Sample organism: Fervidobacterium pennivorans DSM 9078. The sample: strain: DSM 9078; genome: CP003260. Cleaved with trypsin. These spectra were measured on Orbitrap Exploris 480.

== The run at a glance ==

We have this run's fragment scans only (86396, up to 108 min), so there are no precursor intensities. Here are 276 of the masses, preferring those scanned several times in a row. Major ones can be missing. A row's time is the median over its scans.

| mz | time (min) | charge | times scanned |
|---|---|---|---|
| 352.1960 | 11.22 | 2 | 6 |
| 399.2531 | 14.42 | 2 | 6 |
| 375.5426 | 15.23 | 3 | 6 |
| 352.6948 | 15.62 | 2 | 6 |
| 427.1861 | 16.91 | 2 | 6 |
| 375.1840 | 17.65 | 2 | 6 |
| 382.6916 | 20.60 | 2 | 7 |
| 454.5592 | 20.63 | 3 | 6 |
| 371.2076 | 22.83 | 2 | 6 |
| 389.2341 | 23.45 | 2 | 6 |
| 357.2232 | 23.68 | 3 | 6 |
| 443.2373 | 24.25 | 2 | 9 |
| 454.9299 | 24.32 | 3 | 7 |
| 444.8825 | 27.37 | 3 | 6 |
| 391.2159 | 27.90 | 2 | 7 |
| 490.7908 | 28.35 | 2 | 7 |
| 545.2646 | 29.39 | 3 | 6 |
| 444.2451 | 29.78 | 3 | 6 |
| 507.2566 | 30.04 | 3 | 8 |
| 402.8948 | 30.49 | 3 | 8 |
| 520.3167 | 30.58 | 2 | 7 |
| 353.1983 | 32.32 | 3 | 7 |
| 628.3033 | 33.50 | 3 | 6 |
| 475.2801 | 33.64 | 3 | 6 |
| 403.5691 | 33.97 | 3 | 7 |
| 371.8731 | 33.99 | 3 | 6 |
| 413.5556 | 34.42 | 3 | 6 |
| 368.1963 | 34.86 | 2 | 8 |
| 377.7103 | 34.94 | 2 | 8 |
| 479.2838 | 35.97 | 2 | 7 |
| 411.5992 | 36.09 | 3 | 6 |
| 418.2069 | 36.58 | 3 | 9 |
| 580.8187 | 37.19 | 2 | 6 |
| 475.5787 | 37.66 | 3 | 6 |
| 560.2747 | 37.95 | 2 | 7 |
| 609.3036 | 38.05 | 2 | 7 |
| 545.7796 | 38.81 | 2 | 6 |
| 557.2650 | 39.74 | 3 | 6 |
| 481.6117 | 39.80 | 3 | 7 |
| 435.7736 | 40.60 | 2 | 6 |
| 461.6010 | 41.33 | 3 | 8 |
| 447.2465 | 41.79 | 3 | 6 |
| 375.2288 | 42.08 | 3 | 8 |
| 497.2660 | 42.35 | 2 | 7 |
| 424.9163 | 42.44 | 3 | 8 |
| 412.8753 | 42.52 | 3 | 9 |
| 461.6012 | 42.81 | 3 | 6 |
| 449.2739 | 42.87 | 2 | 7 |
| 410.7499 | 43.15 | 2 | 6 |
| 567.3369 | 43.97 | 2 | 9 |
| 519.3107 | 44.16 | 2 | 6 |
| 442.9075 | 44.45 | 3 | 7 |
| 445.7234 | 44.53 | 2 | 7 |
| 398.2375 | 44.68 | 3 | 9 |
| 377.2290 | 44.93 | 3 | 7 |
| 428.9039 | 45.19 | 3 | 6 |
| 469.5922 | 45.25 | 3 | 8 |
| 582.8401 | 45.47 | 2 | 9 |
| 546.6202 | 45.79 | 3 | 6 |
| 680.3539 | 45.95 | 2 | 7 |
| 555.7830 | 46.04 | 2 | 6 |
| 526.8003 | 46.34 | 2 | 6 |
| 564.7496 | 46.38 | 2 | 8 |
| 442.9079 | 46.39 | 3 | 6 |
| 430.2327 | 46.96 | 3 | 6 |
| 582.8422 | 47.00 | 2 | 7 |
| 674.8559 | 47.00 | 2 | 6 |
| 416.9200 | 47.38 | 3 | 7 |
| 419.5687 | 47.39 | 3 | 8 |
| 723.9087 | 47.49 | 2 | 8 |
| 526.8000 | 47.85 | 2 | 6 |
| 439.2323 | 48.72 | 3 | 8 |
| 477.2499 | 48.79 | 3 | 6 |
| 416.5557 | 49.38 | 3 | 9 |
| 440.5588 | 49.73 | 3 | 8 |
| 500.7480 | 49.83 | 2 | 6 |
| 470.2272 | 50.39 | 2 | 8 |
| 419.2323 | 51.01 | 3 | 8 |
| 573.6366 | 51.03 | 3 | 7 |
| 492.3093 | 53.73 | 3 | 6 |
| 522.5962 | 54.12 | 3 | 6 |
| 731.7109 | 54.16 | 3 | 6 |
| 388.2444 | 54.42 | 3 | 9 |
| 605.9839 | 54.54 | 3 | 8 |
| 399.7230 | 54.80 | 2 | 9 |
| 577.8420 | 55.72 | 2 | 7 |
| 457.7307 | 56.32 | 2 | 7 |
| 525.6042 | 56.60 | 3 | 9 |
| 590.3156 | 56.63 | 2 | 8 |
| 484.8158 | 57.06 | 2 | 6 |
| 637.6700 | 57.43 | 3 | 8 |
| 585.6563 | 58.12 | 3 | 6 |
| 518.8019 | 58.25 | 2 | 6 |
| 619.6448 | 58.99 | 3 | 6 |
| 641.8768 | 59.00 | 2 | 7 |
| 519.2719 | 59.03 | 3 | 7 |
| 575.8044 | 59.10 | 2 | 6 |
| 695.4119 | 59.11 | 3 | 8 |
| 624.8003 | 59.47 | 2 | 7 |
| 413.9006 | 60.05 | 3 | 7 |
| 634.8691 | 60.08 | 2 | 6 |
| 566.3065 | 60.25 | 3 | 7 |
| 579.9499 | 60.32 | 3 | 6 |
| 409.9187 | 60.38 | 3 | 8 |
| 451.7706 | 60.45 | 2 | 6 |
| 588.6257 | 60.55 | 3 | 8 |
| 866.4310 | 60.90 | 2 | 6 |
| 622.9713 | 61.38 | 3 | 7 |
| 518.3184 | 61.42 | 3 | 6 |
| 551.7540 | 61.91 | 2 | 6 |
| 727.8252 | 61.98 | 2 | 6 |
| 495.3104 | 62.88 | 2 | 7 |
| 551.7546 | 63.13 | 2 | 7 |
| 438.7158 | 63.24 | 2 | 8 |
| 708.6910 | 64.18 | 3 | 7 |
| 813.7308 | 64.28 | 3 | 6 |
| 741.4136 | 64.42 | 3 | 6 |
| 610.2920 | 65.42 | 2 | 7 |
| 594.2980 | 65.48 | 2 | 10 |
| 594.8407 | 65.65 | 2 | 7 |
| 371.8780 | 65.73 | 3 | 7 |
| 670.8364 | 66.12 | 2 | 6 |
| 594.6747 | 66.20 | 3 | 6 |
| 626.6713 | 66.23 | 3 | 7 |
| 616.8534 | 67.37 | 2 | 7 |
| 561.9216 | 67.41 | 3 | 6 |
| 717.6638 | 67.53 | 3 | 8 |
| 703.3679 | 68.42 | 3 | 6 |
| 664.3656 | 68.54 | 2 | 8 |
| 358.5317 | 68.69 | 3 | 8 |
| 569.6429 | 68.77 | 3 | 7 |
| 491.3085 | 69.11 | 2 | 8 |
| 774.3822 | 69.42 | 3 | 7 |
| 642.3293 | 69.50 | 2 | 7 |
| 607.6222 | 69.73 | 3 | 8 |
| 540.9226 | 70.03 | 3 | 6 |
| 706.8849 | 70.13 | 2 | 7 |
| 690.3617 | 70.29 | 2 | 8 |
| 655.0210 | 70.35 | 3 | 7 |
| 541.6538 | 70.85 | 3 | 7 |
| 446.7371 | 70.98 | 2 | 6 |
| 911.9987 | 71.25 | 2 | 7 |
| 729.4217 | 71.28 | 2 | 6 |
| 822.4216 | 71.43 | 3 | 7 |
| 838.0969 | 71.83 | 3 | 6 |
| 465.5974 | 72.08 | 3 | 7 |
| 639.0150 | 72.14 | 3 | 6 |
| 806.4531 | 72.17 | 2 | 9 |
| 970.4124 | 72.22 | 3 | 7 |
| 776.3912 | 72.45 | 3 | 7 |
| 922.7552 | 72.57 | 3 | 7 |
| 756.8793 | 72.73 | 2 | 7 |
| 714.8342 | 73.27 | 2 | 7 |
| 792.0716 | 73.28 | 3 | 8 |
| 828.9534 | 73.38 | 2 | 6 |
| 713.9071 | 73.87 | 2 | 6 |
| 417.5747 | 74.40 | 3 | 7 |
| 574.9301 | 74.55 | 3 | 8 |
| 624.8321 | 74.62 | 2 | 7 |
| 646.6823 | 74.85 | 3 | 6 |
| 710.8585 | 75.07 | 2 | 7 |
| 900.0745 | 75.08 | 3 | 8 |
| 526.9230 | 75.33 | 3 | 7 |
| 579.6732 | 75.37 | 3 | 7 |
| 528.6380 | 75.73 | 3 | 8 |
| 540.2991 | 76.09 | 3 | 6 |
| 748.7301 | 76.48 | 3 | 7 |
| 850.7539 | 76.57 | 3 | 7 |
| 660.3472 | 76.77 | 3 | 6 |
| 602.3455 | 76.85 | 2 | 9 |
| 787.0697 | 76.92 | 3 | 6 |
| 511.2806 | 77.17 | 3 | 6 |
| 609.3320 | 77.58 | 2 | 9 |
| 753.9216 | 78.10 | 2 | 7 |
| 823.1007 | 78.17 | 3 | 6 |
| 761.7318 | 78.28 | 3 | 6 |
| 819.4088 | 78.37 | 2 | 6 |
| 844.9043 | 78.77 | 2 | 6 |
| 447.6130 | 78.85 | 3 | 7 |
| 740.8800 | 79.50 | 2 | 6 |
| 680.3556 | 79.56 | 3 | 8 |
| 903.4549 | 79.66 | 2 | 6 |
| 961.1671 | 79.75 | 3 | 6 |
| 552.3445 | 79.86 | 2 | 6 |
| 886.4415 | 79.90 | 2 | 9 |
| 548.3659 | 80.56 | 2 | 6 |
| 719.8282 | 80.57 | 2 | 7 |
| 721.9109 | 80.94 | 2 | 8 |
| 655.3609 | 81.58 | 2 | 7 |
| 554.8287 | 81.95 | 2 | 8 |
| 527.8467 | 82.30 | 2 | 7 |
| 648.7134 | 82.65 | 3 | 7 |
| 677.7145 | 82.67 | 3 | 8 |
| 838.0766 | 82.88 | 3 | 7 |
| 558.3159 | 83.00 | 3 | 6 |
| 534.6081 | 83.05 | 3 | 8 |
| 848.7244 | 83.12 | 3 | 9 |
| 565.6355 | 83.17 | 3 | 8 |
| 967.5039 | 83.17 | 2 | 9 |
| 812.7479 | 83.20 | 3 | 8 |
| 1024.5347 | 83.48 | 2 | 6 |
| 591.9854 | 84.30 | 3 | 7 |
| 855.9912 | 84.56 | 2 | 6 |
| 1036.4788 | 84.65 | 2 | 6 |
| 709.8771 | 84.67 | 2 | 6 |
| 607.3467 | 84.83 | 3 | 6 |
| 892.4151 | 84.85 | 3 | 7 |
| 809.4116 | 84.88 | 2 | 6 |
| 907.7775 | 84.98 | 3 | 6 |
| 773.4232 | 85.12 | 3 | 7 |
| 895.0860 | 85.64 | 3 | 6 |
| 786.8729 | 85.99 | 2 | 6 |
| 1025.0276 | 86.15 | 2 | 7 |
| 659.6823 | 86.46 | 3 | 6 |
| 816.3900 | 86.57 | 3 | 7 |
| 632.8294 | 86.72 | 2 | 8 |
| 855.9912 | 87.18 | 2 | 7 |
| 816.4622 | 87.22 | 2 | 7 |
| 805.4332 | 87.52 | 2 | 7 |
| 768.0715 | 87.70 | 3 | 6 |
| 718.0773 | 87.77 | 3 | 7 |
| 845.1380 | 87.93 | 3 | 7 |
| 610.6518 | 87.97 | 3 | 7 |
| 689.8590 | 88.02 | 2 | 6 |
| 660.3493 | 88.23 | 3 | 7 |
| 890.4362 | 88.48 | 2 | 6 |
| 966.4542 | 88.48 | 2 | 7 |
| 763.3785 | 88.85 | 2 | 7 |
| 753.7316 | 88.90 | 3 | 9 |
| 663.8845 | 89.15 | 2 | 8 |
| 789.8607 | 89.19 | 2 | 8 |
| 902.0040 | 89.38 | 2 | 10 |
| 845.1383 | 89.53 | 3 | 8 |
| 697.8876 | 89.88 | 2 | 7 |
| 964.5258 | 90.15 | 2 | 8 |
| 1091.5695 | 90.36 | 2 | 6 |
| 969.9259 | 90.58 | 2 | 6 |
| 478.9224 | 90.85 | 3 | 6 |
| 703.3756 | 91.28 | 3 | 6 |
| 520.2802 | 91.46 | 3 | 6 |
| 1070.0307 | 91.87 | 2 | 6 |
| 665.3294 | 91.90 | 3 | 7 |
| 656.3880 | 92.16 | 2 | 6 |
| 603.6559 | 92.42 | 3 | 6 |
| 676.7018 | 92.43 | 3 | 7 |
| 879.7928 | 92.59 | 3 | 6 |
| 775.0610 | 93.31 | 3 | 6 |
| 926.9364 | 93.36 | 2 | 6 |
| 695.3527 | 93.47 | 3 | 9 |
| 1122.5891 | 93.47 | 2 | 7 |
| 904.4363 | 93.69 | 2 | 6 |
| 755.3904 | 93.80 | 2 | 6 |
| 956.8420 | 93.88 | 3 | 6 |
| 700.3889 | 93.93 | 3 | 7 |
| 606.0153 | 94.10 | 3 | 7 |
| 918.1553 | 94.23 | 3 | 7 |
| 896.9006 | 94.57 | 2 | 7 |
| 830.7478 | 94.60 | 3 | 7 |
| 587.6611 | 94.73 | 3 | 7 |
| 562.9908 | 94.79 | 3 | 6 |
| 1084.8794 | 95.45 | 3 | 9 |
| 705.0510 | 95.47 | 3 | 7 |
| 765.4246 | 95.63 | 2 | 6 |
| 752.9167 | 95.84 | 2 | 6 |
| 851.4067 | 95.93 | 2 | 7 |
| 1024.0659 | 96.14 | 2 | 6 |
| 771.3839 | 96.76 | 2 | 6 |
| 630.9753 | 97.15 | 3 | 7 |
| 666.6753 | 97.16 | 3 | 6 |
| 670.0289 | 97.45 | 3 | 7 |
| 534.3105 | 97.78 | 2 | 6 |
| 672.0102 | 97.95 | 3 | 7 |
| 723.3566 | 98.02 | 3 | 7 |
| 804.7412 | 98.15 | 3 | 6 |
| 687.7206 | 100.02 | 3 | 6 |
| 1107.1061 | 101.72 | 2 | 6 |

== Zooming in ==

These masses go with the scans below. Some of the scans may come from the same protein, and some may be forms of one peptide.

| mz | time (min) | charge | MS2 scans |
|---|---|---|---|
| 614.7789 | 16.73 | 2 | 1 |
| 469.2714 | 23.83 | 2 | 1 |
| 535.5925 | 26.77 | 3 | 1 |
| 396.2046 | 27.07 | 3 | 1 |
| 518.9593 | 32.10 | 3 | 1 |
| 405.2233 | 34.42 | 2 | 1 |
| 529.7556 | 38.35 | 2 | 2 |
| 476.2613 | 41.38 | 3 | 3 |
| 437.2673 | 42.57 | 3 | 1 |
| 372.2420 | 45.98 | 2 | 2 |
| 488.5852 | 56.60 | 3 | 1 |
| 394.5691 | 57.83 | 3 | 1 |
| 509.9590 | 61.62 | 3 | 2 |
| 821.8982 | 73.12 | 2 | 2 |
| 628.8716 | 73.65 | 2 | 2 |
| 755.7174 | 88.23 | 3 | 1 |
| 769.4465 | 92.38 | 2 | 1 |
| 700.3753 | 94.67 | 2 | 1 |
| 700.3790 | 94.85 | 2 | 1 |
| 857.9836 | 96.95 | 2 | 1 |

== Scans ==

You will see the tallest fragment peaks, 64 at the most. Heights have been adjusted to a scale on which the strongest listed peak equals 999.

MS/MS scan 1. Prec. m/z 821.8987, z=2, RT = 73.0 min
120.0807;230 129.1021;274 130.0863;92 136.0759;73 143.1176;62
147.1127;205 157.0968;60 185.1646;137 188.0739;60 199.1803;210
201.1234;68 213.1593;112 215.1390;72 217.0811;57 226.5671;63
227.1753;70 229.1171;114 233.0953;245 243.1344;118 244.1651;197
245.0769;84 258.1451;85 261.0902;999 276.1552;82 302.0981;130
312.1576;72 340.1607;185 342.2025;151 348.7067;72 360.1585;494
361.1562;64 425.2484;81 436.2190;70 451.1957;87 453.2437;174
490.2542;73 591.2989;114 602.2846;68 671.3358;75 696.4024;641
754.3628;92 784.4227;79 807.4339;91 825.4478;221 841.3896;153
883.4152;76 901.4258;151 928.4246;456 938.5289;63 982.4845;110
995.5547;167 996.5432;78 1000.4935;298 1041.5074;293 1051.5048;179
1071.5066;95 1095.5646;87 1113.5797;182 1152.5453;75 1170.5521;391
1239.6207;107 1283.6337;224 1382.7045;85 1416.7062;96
Best hit: MEVIEISSYTDVEK [firm]
Matched peaks: y1-H2O (129.1021) | y1-NH3 (130.0863) | imm. Y (136.0759) | y1 (147.1127) | int. VI-CO (185.1646) | int. IS (201.1234) | int. VI (213.1593) | int. IE-CO (215.1390) | int. TD (217.0811) | int. EV (229.1171) | a2 (233.0953) | int. IE (243.1344) | y2-H2O (258.1451) | b2 (261.0902) | y2 (276.1552) | int. EVI (342.2025) | b3 (360.1585) | y4 (490.2542) | y5 (591.2989) | b5 (602.2846) | y6 (754.3628) | y7 (841.3896) | y8 (928.4246) | y9 (1041.5074) | y10-H2O (1152.5453) | y10 (1170.5521) | y11 (1283.6337) | y12 (1382.7045)

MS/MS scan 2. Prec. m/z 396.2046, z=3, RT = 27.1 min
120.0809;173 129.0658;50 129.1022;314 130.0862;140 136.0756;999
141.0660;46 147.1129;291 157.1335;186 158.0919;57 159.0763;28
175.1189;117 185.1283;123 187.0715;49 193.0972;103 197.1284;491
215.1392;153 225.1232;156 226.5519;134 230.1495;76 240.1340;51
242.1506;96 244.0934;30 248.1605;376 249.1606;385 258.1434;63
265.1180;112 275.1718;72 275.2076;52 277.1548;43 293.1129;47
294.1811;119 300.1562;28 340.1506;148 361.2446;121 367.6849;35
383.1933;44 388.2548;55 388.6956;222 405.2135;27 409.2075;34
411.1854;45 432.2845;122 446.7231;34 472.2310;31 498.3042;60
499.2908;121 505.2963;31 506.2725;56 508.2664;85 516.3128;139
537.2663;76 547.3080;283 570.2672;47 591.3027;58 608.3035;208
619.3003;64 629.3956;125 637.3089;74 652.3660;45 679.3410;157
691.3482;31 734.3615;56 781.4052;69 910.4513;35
Best hit: IYEEFTEKK [firm]
Matched peaks: imm. F (120.0809) | y1-H2O (129.1022) | y1-NH3 (130.0862) | imm. Y (136.0756) | y1 (147.1129) | a2 (249.1606) | y2 (275.2076) | b2 (277.1548) | y7-H2O(2+) (446.7231) | y4 (505.2963) | y8(2+) (537.2663) | y5 (652.3660) | y6 (781.4052) | y7 (910.4513)

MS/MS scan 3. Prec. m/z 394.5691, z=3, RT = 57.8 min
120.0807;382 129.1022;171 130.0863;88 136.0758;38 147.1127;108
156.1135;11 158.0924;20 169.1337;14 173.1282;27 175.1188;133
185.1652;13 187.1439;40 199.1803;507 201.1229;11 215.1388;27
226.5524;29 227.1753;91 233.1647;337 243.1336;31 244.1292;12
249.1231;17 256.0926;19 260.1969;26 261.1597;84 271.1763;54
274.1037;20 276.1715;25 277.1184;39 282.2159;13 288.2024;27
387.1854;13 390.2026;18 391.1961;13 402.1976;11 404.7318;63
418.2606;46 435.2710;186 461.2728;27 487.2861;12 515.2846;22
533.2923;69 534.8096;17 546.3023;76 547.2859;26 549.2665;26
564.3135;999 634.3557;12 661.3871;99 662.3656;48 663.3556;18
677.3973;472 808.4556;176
Best hit: IFIFKDSAIK [firm]
Matched peaks: imm. F (120.0807) | y1-H2O (129.1022) | y1-NH3 (130.0863) | y1 (147.1127) | y4-NH3(2+) (201.1229) | a2 (233.1647) | int. DSA-H2O (256.0926) | y2 (260.1969) | b2 (261.1597) | int. DSA (274.1037) | int. DSAI (387.1854) | int. FKD (391.1961) | int. KDSA (402.1976) | y7(2+) (404.7318) | y8(2+) (461.2728) | y5-H2O (515.2846) | y5 (533.2923) | y9(2+) (534.8096) | y6 (661.3871) | y7 (808.4556)

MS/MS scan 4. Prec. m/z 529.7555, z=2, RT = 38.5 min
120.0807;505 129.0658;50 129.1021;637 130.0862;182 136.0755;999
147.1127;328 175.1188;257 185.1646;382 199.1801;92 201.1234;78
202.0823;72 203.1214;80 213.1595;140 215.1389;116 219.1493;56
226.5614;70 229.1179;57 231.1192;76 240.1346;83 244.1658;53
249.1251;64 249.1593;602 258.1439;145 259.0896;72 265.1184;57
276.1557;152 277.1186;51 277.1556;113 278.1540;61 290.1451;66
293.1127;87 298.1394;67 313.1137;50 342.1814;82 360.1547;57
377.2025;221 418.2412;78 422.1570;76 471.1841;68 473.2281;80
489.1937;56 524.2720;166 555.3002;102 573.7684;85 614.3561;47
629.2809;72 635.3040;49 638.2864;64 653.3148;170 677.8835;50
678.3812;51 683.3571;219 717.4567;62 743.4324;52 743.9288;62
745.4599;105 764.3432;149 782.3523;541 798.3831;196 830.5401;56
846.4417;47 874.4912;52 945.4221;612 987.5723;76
Against scan 2, the neutral mass is about 128.10 Da lighter. The peaks in common include that scan's b2 and y1. Shifted by that mass: that scan's y4 to 377.2025 (y3 here), y5 to 524.2720 (y4 here), y6 to 653.3148 (y5 here), y7 to 782.3523 (y6 here).
Best hit: IYEEFTEK [firm]
Matched peaks: imm. F (120.0807) | y1-H2O (129.1021) | y1-NH3 (130.0862) | imm. Y (136.0755) | y1 (147.1127) | int. FT (249.1251) | a2 (249.1593) | y2-H2O (258.1439) | int. YE-CO (265.1184) | y2 (276.1557) | int. EF (277.1186) | b2 (277.1556) | int. YE (293.1127) | y3 (377.2025) | int. YEE (422.1570) | y4 (524.2720) | y5-H2O (635.3040) | y5 (653.3148) | y6-H2O (764.3432) | y6 (782.3523) | y7 (945.4221)

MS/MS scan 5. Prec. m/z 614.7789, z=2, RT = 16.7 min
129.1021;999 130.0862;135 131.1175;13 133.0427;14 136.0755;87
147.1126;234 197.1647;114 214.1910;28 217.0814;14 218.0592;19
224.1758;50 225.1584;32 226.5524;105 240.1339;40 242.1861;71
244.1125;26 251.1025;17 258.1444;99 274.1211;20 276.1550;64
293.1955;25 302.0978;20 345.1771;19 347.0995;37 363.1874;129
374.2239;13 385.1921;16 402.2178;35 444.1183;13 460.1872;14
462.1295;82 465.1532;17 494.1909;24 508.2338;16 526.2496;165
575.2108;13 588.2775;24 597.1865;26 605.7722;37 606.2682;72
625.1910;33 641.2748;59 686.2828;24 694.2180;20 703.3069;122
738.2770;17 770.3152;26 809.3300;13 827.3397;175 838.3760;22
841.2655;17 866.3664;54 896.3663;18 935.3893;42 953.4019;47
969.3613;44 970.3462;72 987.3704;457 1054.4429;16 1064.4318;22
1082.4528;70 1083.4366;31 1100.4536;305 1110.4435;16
Best hit: KLC[Carbamidomethyl]GEDYSEK [firm]
Matched peaks: y1-H2O (129.1021) | y1-NH3 (130.0862) | imm. C(cam) (133.0427) | imm. Y (136.0755) | y1 (147.1126) | a2 (214.1910) | int. SE (217.0814) | int. C[Carbamidomethyl]G (218.0592) | b2-H2O (224.1758) | b2-NH3 (225.1584) | b2 (242.1861) | int. YS (251.1025) | y2-H2O (258.1444) | int. LC[Carbamidomethyl] (274.1211) | y2 (276.1550) | int. GED (302.0978) | y3-H2O (345.1771) | int. C[Carbamidomethyl]GE (347.0995) | y3 (363.1874) | a3 (374.2239) | b3-NH3 (385.1921) | b3 (402.2178) | int. LC[Carbamidomethyl]GE (460.1872) | int. C[Carbamidomethyl]GED (462.1295) | y8(2+) (494.1909) | y4 (526.2496) | b5 (588.2775) | prec-H2O(2+) (605.7722) | prec-NH3(2+) (606.2682) | y5 (641.2748) | b6-NH3 (686.2828) | b6 (703.3069) | y6 (770.3152) | y7-H2O (809.3300) | y7 (827.3397) | a7 (838.3760) | b7 (866.3664) | b8-H2O (935.3893) | b8 (953.4019) | y8-H2O (969.3613) | y8-NH3 (970.3462) | y8 (987.3704) | a9 (1054.4429) | b9-H2O (1064.4318) | b9 (1082.4528) | y9-NH3 (1083.4366) | y9 (1100.4536)

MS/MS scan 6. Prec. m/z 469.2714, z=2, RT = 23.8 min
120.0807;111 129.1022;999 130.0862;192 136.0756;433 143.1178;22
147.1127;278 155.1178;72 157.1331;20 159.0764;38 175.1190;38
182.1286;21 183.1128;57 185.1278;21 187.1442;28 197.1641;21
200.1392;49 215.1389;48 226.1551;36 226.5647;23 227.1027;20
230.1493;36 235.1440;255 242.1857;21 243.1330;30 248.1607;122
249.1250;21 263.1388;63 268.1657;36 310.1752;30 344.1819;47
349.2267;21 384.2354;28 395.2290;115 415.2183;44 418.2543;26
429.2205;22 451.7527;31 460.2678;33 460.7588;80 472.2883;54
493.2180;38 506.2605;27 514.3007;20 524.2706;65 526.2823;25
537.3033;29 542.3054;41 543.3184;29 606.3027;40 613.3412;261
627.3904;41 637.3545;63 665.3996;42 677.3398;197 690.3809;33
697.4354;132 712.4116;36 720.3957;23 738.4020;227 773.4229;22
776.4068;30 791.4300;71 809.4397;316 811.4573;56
Best hit: KATLEFTK [firm]
Matched peaks: imm. F (120.0807) | y1-H2O (129.1022) | y1-NH3 (130.0862) | y1 (147.1127) | b2-H2O (182.1286) | b2-NH3 (183.1128) | b2 (200.1392) | y2-H2O (230.1493) | y2 (248.1607) | y5-H2O(2+) (310.1752) | int. TLE (344.1819) | y3 (395.2290) | int. ATLE (415.2183) | prec-H2O(2+) (460.2678) | prec-NH3(2+) (460.7588) | y4-H2O (506.2605) | y4 (524.2706) | b5-NH3 (526.2823) | b5 (543.3184) | y5 (637.3545) | b6 (690.3809) | y6-H2O (720.3957) | y6 (738.4020) | b7-H2O (773.4229) | b7 (791.4300) | y7 (809.4397)
Probable co-eluting peptide: YVALM[Oxidation]NGR, charge 2, m/z 470.24; its peaks: y1 (175.1190) | b2 (263.1388) | y4 (493.2180) | y5 (606.3027) | y6 (677.3398) | y7 (776.4068)

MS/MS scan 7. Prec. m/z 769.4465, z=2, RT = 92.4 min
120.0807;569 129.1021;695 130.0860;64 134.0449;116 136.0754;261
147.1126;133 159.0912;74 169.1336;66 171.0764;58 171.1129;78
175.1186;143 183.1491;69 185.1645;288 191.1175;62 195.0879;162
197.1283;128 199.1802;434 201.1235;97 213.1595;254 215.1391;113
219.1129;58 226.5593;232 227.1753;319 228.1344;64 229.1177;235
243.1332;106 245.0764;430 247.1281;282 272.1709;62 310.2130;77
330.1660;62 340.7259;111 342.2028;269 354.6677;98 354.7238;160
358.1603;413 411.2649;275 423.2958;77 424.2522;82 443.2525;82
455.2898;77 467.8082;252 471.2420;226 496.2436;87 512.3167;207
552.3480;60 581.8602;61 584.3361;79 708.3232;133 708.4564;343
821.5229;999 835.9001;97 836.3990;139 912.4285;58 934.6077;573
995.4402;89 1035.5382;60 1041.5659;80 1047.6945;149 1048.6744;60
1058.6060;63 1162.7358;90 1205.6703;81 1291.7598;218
Best hit: LGVKNPVILLDEID [firm]
Matched peaks: y1 (134.0449) | b2 (171.1129) | y2-H2O (229.1177) | y2 (247.1281) | int. PVI (310.2130) | int. LLD (342.2028) | b7(2+) (354.7238) | y3-H2O (358.1603) | b8(2+) (411.2649) | int. PVIL (423.2958) | int. NPVI (424.2522) | b9(2+) (467.8082) | int. LLDE (471.2420) | b5 (512.3167) | b11(2+) (581.8602) | b8 (821.5229) | b9 (934.6077) | b10 (1047.6945) | b12 (1291.7598)

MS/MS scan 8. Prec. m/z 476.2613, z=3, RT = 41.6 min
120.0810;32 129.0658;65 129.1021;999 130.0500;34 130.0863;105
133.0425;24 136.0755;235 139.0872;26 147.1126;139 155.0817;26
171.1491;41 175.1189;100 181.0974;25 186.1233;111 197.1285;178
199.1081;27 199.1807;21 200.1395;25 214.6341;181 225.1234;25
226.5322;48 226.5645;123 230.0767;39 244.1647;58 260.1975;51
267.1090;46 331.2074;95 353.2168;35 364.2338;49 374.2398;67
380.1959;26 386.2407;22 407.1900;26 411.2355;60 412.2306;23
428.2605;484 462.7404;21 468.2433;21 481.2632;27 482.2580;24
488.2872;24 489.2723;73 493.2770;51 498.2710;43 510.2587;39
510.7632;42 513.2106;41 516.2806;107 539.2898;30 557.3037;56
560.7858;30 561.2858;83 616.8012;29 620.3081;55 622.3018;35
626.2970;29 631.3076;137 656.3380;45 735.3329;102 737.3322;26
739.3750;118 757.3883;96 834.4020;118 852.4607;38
Best hit: IIHEYTLEPGVR [firm]
Matched peaks: imm. Y (136.0755) | y1 (175.1189) | a2 (199.1807) | y4(2+) (214.6341) | y3 (331.2074) | b3 (364.2338) | y4-NH3 (411.2355) | y4 (428.2605) | b4 (493.2770) | y5-H2O (539.2898) | y5 (557.3037) | b5 (656.3380) | b6-H2O (739.3750) | b6 (757.3883) | b7-H2O (852.4607)

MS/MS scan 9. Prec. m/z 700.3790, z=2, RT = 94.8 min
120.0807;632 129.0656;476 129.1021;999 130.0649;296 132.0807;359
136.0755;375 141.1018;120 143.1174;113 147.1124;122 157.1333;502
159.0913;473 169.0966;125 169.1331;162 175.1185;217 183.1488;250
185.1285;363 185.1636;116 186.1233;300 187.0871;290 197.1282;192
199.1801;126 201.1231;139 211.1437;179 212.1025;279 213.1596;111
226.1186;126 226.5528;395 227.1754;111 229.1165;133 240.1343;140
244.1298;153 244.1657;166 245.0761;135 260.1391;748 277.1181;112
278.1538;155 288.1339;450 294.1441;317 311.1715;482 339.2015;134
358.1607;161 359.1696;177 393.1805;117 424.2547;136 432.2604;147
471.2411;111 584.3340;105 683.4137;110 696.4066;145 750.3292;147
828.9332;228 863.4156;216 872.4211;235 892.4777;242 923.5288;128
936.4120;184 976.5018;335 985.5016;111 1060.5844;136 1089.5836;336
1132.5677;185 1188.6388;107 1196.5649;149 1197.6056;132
Best hit: NPVILLDEIDKM [firm]
Matched peaks: b2 (212.1025) | y2 (278.1538) | b3-NH3 (294.1441) | b3 (311.1715) | y3 (393.1805) | b4 (424.2547) | y6 (750.3292) | y7 (863.4156) | y8 (976.5018) | y9 (1089.5836) | y10 (1188.6388)

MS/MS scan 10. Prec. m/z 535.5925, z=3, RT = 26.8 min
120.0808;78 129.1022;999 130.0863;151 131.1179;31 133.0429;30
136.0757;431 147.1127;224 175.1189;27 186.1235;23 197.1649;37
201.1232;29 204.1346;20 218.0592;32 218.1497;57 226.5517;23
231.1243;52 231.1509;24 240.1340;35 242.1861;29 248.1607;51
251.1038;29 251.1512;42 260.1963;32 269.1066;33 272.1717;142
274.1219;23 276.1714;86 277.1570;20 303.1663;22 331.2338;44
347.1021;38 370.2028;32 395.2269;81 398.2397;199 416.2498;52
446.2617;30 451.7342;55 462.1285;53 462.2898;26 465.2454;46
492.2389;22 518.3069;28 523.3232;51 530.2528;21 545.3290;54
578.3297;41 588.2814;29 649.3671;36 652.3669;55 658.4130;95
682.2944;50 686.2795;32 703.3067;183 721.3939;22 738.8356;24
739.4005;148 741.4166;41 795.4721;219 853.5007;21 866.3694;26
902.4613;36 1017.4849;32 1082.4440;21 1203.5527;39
Compared with scan 5, the neutral mass is about 376.21 Da heavier. Shared peaks include that scan's b2, b5, b6, b7, b9 and y1. Shifted by that mass: that scan's y2 to 652.3669 (y5 here), y3 to 739.4005 (y6 here), y4 to 902.4613 (y7 here), y5 to 1017.4849 (y8 here), y7 to 1203.5527 (y10 here).
Best hit: KLC[Carbamidomethyl]GEDYSEKFTK [firm]
Matched peaks: imm. F (120.0808) | y1-H2O (129.1022) | y1-NH3 (130.0863) | imm. C(cam) (133.0429) | imm. Y (136.0757) | y1 (147.1127) | b2 (242.1861) | y2 (248.1607) | int. C[Carbamidomethyl]GE (347.1021) | y6(2+) (370.2028) | y3 (395.2269) | y7(2+) (451.7342) | int. C[Carbamidomethyl]GED (462.1285) | y4 (523.3232) | b5 (588.2814) | y5 (652.3669) | y11(2+) (682.2944) | b6-NH3 (686.2795) | b6 (703.3067) | y6-H2O (721.3939) | y12(2+) (738.8356) | y6 (739.4005) | b7 (866.3694) | y7 (902.4613) | y8 (1017.4849) | b9 (1082.4440) | y10 (1203.5527)

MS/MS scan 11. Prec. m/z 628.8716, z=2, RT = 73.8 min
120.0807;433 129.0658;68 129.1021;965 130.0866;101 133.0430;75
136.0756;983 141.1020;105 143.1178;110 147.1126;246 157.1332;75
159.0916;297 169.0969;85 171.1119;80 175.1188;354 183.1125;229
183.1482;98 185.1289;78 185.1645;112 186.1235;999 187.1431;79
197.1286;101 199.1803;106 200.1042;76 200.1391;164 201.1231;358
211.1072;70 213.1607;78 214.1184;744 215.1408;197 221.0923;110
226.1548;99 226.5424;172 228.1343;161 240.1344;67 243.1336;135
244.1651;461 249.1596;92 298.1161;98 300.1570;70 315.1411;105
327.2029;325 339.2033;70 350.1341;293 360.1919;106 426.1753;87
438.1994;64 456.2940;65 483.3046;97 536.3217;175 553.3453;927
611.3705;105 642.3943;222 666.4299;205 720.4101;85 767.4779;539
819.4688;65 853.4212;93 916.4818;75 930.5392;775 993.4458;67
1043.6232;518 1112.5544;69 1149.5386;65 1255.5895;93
Best hit: NVLYTIPPALR [firm]
Matched peaks: imm. Y (136.0756) | int. PA-CO (141.1020) | int. AL-CO (157.1332) | int. PA (169.0969) | y1 (175.1188) | int. AL (185.1289) | int. VL-CO (185.1645) | a2 (186.1235) | int. TI-CO (187.1431) | int. TI-H2O (197.1286) | int. VL (213.1607) | b2 (214.1184) | int. TI (215.1408) | b3 (327.2029) | y4 (456.2940) | y5-NH3 (536.3217) | y5 (553.3453) | y6 (666.4299) | y7 (767.4779) | y8 (930.5392) | y9 (1043.6232)

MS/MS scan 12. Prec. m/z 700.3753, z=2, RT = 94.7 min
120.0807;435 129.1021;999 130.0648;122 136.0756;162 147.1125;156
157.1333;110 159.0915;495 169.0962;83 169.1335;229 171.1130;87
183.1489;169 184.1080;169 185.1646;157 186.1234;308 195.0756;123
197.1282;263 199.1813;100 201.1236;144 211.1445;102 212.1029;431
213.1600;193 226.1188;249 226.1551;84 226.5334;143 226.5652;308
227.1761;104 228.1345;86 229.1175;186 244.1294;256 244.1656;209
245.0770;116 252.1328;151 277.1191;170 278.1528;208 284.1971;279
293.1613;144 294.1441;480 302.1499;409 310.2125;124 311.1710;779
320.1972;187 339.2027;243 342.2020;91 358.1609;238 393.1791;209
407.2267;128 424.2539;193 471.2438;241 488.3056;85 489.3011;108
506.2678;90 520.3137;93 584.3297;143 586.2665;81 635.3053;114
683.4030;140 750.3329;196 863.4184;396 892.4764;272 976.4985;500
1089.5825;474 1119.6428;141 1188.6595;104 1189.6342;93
The same precursor as scan 9 and at about the same time. Recurring here: that scan's b4, y2, y3, y6, y7, y8, y9 and y10.
Best hit: NPVILLDEIDKM [firm]
Matched peaks: a2 (184.1080) | b2-NH3 (195.0756) | b2 (212.1029) | y2 (278.1528) | b3-H2O (293.1613) | b3-NH3 (294.1441) | int. PVI (310.2125) | b3 (311.1710) | int. LLD (342.2020) | int. LDE (358.1609) | y3 (393.1791) | b4-NH3 (407.2267) | b4 (424.2539) | int. LLDE (471.2438) | y4 (506.2678) | b5-NH3 (520.3137) | y5 (635.3053) | y6 (750.3329) | y7 (863.4184) | y8 (976.4985) | y9 (1089.5825) | y10 (1188.6595)

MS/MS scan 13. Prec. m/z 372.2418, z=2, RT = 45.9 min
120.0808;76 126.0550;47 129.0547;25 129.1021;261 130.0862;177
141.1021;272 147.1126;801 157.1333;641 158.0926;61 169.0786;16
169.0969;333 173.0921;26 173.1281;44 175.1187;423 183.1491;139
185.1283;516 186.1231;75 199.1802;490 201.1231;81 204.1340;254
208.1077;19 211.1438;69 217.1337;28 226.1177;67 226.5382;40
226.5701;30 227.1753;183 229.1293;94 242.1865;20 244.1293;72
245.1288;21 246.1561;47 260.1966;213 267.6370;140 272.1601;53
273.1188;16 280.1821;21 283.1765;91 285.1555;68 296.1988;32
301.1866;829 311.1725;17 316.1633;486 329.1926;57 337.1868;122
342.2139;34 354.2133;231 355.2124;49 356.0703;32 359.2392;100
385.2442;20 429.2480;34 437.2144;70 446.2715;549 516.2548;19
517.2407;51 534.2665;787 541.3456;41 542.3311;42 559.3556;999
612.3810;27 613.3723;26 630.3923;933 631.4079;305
Best hit: IALSLAR [firm]
Matched peaks: a2 (157.1333) | y1-NH3 (158.0926) | y1 (175.1187) | b2 (185.1283) | y2-NH3 (229.1293) | y2 (246.1561) | int. ALS (272.1601) | y5(2+) (280.1821) | y3-NH3 (342.2139) | y3 (359.2392) | b4 (385.2442) | y4-NH3 (429.2480) | y4 (446.2715) | y5-H2O (541.3456) | y5-NH3 (542.3311) | y5 (559.3556) | y6-H2O (612.3810) | y6-NH3 (613.3723) | y6 (630.3923)

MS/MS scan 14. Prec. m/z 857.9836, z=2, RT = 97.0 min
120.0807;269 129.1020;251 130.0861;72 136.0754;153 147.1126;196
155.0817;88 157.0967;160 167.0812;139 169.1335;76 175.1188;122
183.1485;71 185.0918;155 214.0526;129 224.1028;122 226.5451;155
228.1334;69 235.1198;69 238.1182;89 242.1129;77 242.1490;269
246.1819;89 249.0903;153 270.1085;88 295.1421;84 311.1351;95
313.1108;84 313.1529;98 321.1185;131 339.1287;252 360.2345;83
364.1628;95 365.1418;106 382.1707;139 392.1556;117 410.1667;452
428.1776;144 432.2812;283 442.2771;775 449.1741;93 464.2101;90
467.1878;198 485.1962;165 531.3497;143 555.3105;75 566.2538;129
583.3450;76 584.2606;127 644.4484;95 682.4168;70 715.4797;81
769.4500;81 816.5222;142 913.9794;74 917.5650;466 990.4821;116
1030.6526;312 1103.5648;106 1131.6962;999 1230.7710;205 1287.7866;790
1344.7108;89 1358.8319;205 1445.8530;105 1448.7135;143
Best hit: DGPSAGVTITTALVSVVK [firm]
Matched peaks: y1-H2O (129.1020) | y1-NH3 (130.0861) | y1 (147.1126) | int. GP (155.0817) | int. GV (157.0967) | int. PS-H2O (167.0812) | int. PS (185.0918) | int. AGV (228.1334) | a3 (242.1129) | y2 (246.1819) | b3 (270.1085) | int. GPSA (313.1529) | b4-H2O (339.1287) | b5-H2O (410.1667) | b5 (428.1776) | y4 (432.2812) | b6-H2O (467.1878) | b6 (485.1962) | y5 (531.3497) | b7-H2O (566.2538) | b7 (584.2606) | y7 (715.4797) | y8 (816.5222) | y9 (917.5650) | y10 (1030.6526) | y11 (1131.6962) | y12 (1230.7710) | y13 (1287.7866) | y14 (1358.8319) | y15 (1445.8530)

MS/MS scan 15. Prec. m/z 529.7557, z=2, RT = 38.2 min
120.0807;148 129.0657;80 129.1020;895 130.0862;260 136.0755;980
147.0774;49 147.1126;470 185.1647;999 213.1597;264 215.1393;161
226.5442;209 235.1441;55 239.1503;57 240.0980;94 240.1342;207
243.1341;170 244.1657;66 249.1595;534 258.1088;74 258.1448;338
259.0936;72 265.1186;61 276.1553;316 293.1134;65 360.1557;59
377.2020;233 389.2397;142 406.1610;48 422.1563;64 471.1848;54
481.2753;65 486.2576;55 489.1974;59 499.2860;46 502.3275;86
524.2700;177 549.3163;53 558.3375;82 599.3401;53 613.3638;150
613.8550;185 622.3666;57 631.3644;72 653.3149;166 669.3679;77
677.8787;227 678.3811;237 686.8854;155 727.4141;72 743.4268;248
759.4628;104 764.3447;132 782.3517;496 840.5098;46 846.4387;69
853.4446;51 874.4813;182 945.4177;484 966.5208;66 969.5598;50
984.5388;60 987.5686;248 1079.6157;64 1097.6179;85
The same precursor as scan 4 and at about the same time. Recurring here: scan 4's y1, y2, y3, y4, y5, y6 and y7.
Best hit: IYEEFTEK [firm]
Matched peaks: imm. F (120.0807) | y1-H2O (129.1020) | y1-NH3 (130.0862) | imm. Y (136.0755) | y1 (147.1126) | a2 (249.1595) | y2-H2O (258.1448) | int. EE (259.0936) | int. YE-CO (265.1186) | y2 (276.1553) | int. YE (293.1134) | y3 (377.2020) | int. EEF (406.1610) | int. YEE (422.1563) | y4 (524.2700) | y5 (653.3149) | y6-H2O (764.3447) | y6 (782.3517) | y7 (945.4177)
Probable co-eluting peptide: VLEQKLDKEILEK, charge 3, m/z 528.98; its peaks: b2 (213.1597) | y3 (389.2397) | y5 (631.3644) | y6 (759.4628) | y7 (874.4813) | y8 (987.5686)

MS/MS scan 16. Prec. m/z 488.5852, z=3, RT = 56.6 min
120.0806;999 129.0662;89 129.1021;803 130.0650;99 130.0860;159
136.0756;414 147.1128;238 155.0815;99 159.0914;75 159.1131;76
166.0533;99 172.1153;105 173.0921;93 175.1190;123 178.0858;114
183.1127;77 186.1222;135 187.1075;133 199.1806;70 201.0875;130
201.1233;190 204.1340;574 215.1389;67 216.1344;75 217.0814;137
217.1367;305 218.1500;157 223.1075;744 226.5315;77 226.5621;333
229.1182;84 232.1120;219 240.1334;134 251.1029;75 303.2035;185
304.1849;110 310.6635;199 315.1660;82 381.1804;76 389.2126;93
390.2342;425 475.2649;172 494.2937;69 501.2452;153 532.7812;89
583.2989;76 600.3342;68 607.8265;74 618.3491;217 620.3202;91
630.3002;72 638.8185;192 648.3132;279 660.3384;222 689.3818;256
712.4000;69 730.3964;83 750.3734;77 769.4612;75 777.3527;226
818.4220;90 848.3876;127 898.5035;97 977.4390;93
Best hit: SYTDVEKFYIAK [good]
Matched peaks: imm. F (120.0806) | y1-H2O (129.1021) | y1-NH3 (130.0860) | imm. Y (136.0756) | y1 (147.1128) | y2-NH3 (201.1233) | y2 (218.1500) | a2 (223.1075) | b2 (251.1029) | y4 (494.2937) | y6 (769.4612) | y7 (898.5035)

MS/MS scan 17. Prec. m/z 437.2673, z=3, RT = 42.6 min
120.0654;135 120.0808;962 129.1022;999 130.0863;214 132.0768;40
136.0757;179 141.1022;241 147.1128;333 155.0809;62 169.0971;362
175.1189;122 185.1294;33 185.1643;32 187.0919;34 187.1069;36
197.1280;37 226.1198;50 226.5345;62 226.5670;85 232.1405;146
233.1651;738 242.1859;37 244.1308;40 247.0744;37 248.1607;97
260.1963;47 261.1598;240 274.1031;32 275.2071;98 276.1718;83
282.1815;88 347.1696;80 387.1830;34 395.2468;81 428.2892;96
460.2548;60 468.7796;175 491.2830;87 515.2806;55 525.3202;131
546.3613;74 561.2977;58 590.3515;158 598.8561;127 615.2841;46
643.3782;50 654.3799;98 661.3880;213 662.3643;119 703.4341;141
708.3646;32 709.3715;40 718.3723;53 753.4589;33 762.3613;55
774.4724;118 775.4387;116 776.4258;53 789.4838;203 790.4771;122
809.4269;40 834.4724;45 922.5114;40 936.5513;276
Relative to scan 3, this peptide measures about 128.09 Da heavier. Shared peaks include that scan's b2 and y1. Moved by the same mass, divided by the ion's charge: scan 3's y5 to 661.3880 (y6 here), y6 to 789.4838 (y7 here), y7 to 936.5513 (y8 here), y7(2+) to 468.7796 (y8(2+) here), y8(2+) to 525.3202 (y9(2+) here).
Best hit: IFIFKDSAIKK [firm]
Matched peaks: imm. F (120.0808) | y1-H2O (129.1022) | y1-NH3 (130.0863) | y1 (147.1128) | int. AI (185.1294) | a2 (233.1651) | int. IK (242.1859) | int. KD (244.1308) | b2 (261.1598) | int. DSA (274.1031) | y2 (275.2071) | int. FK (276.1718) | y7(2+) (395.2468) | y8(2+) (468.7796) | y9(2+) (525.3202) | y5 (546.3613) | y10(2+) (598.8561) | y6-H2O (643.3782) | y6 (661.3880) | y7 (789.4838) | b8 (922.5114) | y8 (936.5513)
Probable co-eluting peptide: NQNKLFTLDGR, charge 3, m/z 435.90; its peaks: y1 (175.1189) | y2 (232.1405) | y3 (347.1696) | y4 (460.2548) | y5 (561.2977) | y6 (708.3646)

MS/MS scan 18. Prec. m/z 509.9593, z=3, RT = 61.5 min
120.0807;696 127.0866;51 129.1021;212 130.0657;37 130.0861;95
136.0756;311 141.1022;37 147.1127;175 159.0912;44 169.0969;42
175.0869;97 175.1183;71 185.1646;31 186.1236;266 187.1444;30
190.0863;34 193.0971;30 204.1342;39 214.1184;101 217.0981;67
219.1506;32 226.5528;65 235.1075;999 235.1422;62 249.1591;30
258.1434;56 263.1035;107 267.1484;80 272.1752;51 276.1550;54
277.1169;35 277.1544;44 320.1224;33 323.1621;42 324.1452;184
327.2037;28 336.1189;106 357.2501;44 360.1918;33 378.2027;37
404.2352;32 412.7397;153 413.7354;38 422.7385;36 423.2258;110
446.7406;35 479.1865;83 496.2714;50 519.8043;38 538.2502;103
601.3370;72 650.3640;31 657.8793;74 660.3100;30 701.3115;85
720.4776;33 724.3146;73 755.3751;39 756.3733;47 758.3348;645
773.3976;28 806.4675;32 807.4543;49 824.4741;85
Against scan 11, this peptide measures about 271.13 Da heavier. The peaks in common include scan 11's b2, b3 and y1. Shifted by that mass: scan 11's y5 to 824.4741 (y7 here).
Best hit: NVLYTIPPALRDR [fair]
Matched peaks: imm. Y (136.0756) | y1 (175.1183) | a2 (186.1236) | b2 (214.1184) | b3 (327.2037) | y7(2+) (412.7397) | y9(2+) (519.8043) | y10(2+) (601.3370) | y11(2+) (657.8793) | y7-H2O (806.4675) | y7 (824.4741)

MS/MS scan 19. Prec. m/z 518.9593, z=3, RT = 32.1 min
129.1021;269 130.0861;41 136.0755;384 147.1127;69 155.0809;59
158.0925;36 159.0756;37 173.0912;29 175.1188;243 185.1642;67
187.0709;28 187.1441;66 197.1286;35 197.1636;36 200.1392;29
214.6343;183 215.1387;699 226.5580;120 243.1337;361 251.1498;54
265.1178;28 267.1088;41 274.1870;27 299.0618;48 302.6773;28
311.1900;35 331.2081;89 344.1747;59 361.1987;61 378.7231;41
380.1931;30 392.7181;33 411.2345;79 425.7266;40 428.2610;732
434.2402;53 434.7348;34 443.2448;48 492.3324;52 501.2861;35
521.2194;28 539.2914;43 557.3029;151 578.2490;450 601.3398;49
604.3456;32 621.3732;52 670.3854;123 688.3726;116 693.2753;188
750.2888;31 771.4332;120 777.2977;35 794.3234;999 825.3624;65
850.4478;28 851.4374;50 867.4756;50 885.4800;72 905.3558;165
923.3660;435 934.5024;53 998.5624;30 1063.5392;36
Against scan 8, the neutral mass is about 128.09 Da heavier. Shared peaks include scan 8's y1, y3, y4, y4(2+) and y5. Moved by the same mass: that scan's b3 to 492.3324 (b4 here), b4 to 621.3732 (b5 here), b6 to 885.4800 (b7 here).
Best hit: KIIHEYTLEPGVR [firm]
Matched peaks: imm. Y (136.0755) | y1-NH3 (158.0925) | y1 (175.1188) | y4(2+) (214.6343) | y2 (274.1870) | b5-NH3(2+) (302.6773) | b5(2+) (311.1900) | y3 (331.2081) | int. IHE (380.1931) | b6(2+) (392.7181) | y4-NH3 (411.2345) | y4 (428.2610) | b7-H2O(2+) (434.2402) | b7-NH3(2+) (434.7348) | b7(2+) (443.2448) | b4 (492.3324) | y5-H2O (539.2914) | y5 (557.3029) | b5-NH3 (604.3456) | b5 (621.3732) | y6 (670.3854) | y7 (771.4332) | b7-H2O (867.4756) | b7 (885.4800) | y8 (934.5024) | b8 (998.5624) | y9 (1063.5392)

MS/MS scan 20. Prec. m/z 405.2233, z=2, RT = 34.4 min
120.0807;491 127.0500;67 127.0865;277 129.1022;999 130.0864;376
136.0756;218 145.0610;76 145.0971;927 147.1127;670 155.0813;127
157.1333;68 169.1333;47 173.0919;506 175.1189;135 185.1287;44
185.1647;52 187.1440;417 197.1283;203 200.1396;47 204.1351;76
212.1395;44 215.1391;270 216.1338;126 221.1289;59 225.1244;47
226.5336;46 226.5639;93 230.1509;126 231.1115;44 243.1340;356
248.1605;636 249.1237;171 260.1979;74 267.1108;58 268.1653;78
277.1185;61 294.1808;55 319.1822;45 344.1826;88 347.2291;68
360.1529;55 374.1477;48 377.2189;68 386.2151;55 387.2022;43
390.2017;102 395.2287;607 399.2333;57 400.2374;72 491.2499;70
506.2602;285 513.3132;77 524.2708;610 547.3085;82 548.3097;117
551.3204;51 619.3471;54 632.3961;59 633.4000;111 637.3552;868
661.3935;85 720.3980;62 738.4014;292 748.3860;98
Against scan 6, the neutral mass is about 128.10 Da lighter. Recurring here: scan 6's y1, y2, y3, y4, y5 and y6.
Best hit: ATLEFTK [firm]
Matched peaks: imm. F (120.0807) | y1-H2O (129.1022) | y1-NH3 (130.0864) | a2 (145.0971) | y1 (147.1127) | b2-H2O (155.0813) | b2 (173.0919) | int. TL-CO (187.1440) | int. TL-H2O (197.1283) | int. TL (215.1391) | int. FT-CO (221.1289) | int. LE-H2O (225.1244) | y2-H2O (230.1509) | int. FT-H2O (231.1115) | int. LE (243.1340) | y2 (248.1605) | int. FT (249.1237) | b3-H2O (268.1653) | int. EF (277.1185) | y5(2+) (319.1822) | int. TLE (344.1826) | y3-H2O (377.2189) | int. LEF (390.2017) | y3 (395.2287) | int. TLEF (491.2499) | y4-H2O (506.2602) | y4 (524.2708) | y5-H2O (619.3471) | y5 (637.3552) | y6-H2O (720.3980) | y6 (738.4014)

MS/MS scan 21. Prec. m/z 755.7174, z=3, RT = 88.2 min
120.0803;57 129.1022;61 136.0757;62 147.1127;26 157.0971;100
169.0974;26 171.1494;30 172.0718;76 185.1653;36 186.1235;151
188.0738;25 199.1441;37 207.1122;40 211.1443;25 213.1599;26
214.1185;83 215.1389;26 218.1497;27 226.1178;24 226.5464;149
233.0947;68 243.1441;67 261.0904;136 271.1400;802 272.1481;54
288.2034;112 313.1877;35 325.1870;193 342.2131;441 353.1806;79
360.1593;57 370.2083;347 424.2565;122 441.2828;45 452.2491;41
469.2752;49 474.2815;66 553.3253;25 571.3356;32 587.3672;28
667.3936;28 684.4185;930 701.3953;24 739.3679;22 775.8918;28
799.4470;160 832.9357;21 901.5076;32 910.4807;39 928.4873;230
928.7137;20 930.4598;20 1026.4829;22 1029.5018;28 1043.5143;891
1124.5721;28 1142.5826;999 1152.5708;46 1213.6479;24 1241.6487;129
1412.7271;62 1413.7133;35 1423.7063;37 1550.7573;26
Against scan 1, the neutral mass is about 622.35 Da heavier. Recurring here: scan 1's b2, b3 and y1. Shifted by that mass: scan 1's y5 to 1213.6479 (y10 here).
Best hit: MEVIEISSYTDVEKFYIAK [good]
Matched peaks: imm. F (120.0803) | y1-H2O (129.1022) | imm. Y (136.0757) | y1 (147.1127) | y2 (218.1497) | a2 (233.0947) | b2 (261.0904) | b3 (360.1593) | y13(2+) (775.8918) | y10 (1213.6479)

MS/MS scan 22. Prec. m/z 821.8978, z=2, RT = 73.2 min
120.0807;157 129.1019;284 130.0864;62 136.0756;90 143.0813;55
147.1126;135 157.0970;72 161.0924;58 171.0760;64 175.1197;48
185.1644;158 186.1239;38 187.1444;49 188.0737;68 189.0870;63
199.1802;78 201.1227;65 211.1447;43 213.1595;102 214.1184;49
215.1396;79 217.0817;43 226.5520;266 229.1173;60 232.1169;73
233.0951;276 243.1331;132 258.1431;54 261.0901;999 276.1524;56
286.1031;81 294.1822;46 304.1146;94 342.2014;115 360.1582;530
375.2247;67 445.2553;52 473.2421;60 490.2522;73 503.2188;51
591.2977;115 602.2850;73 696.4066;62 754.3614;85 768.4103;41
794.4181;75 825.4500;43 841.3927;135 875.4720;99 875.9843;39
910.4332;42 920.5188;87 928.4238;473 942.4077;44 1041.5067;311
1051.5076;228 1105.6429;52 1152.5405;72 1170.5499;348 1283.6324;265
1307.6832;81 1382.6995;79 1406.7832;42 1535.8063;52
The same precursor as scan 1 and at about the same time. Shared peaks include that scan's y5, y6, y7, y8, y9, y10, y11 and y12.
Best hit: MEVIEISSYTDVEK [firm]
Matched peaks: y1-H2O (129.1019) | y1-NH3 (130.0864) | imm. Y (136.0756) | y1 (147.1126) | int. VI-CO (185.1644) | int. TD-CO (189.0870) | int. IS (201.1227) | int. VI (213.1595) | int. IE-CO (215.1396) | int. TD (217.0817) | int. EV (229.1173) | a2 (233.0951) | int. IE (243.1331) | y2-H2O (258.1431) | b2 (261.0901) | y2 (276.1524) | int. EVI (342.2014) | b3 (360.1582) | y3 (375.2247) | b4 (473.2421) | y4 (490.2522) | y5 (591.2977) | b5 (602.2850) | y6 (754.3614) | y7 (841.3927) | y8 (928.4238) | y9 (1041.5067) | y10-H2O (1152.5405) | y10 (1170.5499) | y11 (1283.6324) | y12 (1382.6995)

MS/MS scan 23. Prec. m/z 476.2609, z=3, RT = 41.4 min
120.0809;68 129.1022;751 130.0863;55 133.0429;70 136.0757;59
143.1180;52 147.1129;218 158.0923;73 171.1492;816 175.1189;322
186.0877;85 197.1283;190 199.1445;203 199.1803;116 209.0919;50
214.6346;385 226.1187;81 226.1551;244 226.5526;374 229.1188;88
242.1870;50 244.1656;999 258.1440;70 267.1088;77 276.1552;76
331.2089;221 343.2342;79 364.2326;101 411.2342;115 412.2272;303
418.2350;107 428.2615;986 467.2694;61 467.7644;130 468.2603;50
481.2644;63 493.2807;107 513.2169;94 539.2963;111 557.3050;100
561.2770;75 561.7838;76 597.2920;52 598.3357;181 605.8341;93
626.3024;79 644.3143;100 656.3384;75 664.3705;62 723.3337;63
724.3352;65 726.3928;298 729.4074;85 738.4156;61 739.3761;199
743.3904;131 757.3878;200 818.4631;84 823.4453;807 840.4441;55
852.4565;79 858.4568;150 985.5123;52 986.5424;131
The same precursor as scan 8 and at about the same time. Shared peaks include scan 8's b4, b5, b6, y1, y3, y4, y4(2+) and y5.
Best hit: IIHEYTLEPGVR [firm]
Matched peaks: imm. Y (136.0757) | y1-NH3 (158.0923) | y1 (175.1189) | a2 (199.1803) | y4(2+) (214.6346) | y3 (331.2089) | b3 (364.2326) | y4-NH3 (411.2342) | y4 (428.2615) | b4 (493.2807) | y5-H2O (539.2963) | y5 (557.3050) | b5 (656.3384) | b6-H2O (739.3761) | b6 (757.3878) | b7-H2O (852.4565)

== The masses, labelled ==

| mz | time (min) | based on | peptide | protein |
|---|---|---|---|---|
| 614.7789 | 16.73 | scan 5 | KLC[Carbamidomethyl]GEDYSEK | lon |
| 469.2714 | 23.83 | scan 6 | KATLEFTK | lon |
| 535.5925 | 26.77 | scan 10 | KLC[Carbamidomethyl]GEDYSEKFTK | lon |
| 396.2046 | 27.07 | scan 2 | IYEEFTEKK | lon |
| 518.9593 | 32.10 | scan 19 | KIIHEYTLEPGVR | lon |
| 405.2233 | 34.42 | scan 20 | ATLEFTK | lon |
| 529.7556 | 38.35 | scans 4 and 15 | IYEEFTEK | lon |
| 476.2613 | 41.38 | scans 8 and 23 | IIHEYTLEPGVR | lon |
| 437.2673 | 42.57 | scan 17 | IFIFKDSAIKK | lon |
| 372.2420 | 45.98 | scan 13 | IALSLAR | lon |
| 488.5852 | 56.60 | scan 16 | SYTDVEKFYIAK | lon |
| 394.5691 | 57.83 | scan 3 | IFIFKDSAIK | lon |
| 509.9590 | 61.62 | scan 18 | NVLYTIPPALRDR (uncertain) | lon, if the peptide is right |
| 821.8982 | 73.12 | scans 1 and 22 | MEVIEISSYTDVEK | lon |
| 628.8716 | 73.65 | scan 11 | NVLYTIPPALR | lon |
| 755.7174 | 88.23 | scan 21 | MEVIEISSYTDVEKFYIAK | lon |
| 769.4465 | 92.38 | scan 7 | LGVKNPVILLDEID | lon |
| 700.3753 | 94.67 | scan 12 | NPVILLDEIDKM | lon |
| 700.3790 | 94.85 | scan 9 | NPVILLDEIDKM | lon |
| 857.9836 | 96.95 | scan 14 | DGPSAGVTITTALVSVVK | lon |

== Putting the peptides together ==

- Scans 1, 2, 3, 4, 5, 6, 7, 8, 9, 10, 11, 12, 13, 14, 15, 16, 17, 19, 20, 21, 22 and 23: 18 peptides of Lon protease (lon, H9UA14). These scans cover residues 438-453, 498-508, 511-529, 536-544, 547-569, 581-588, 665-684 and 699-716 of its 822 residues. Scan 18 may belong here too.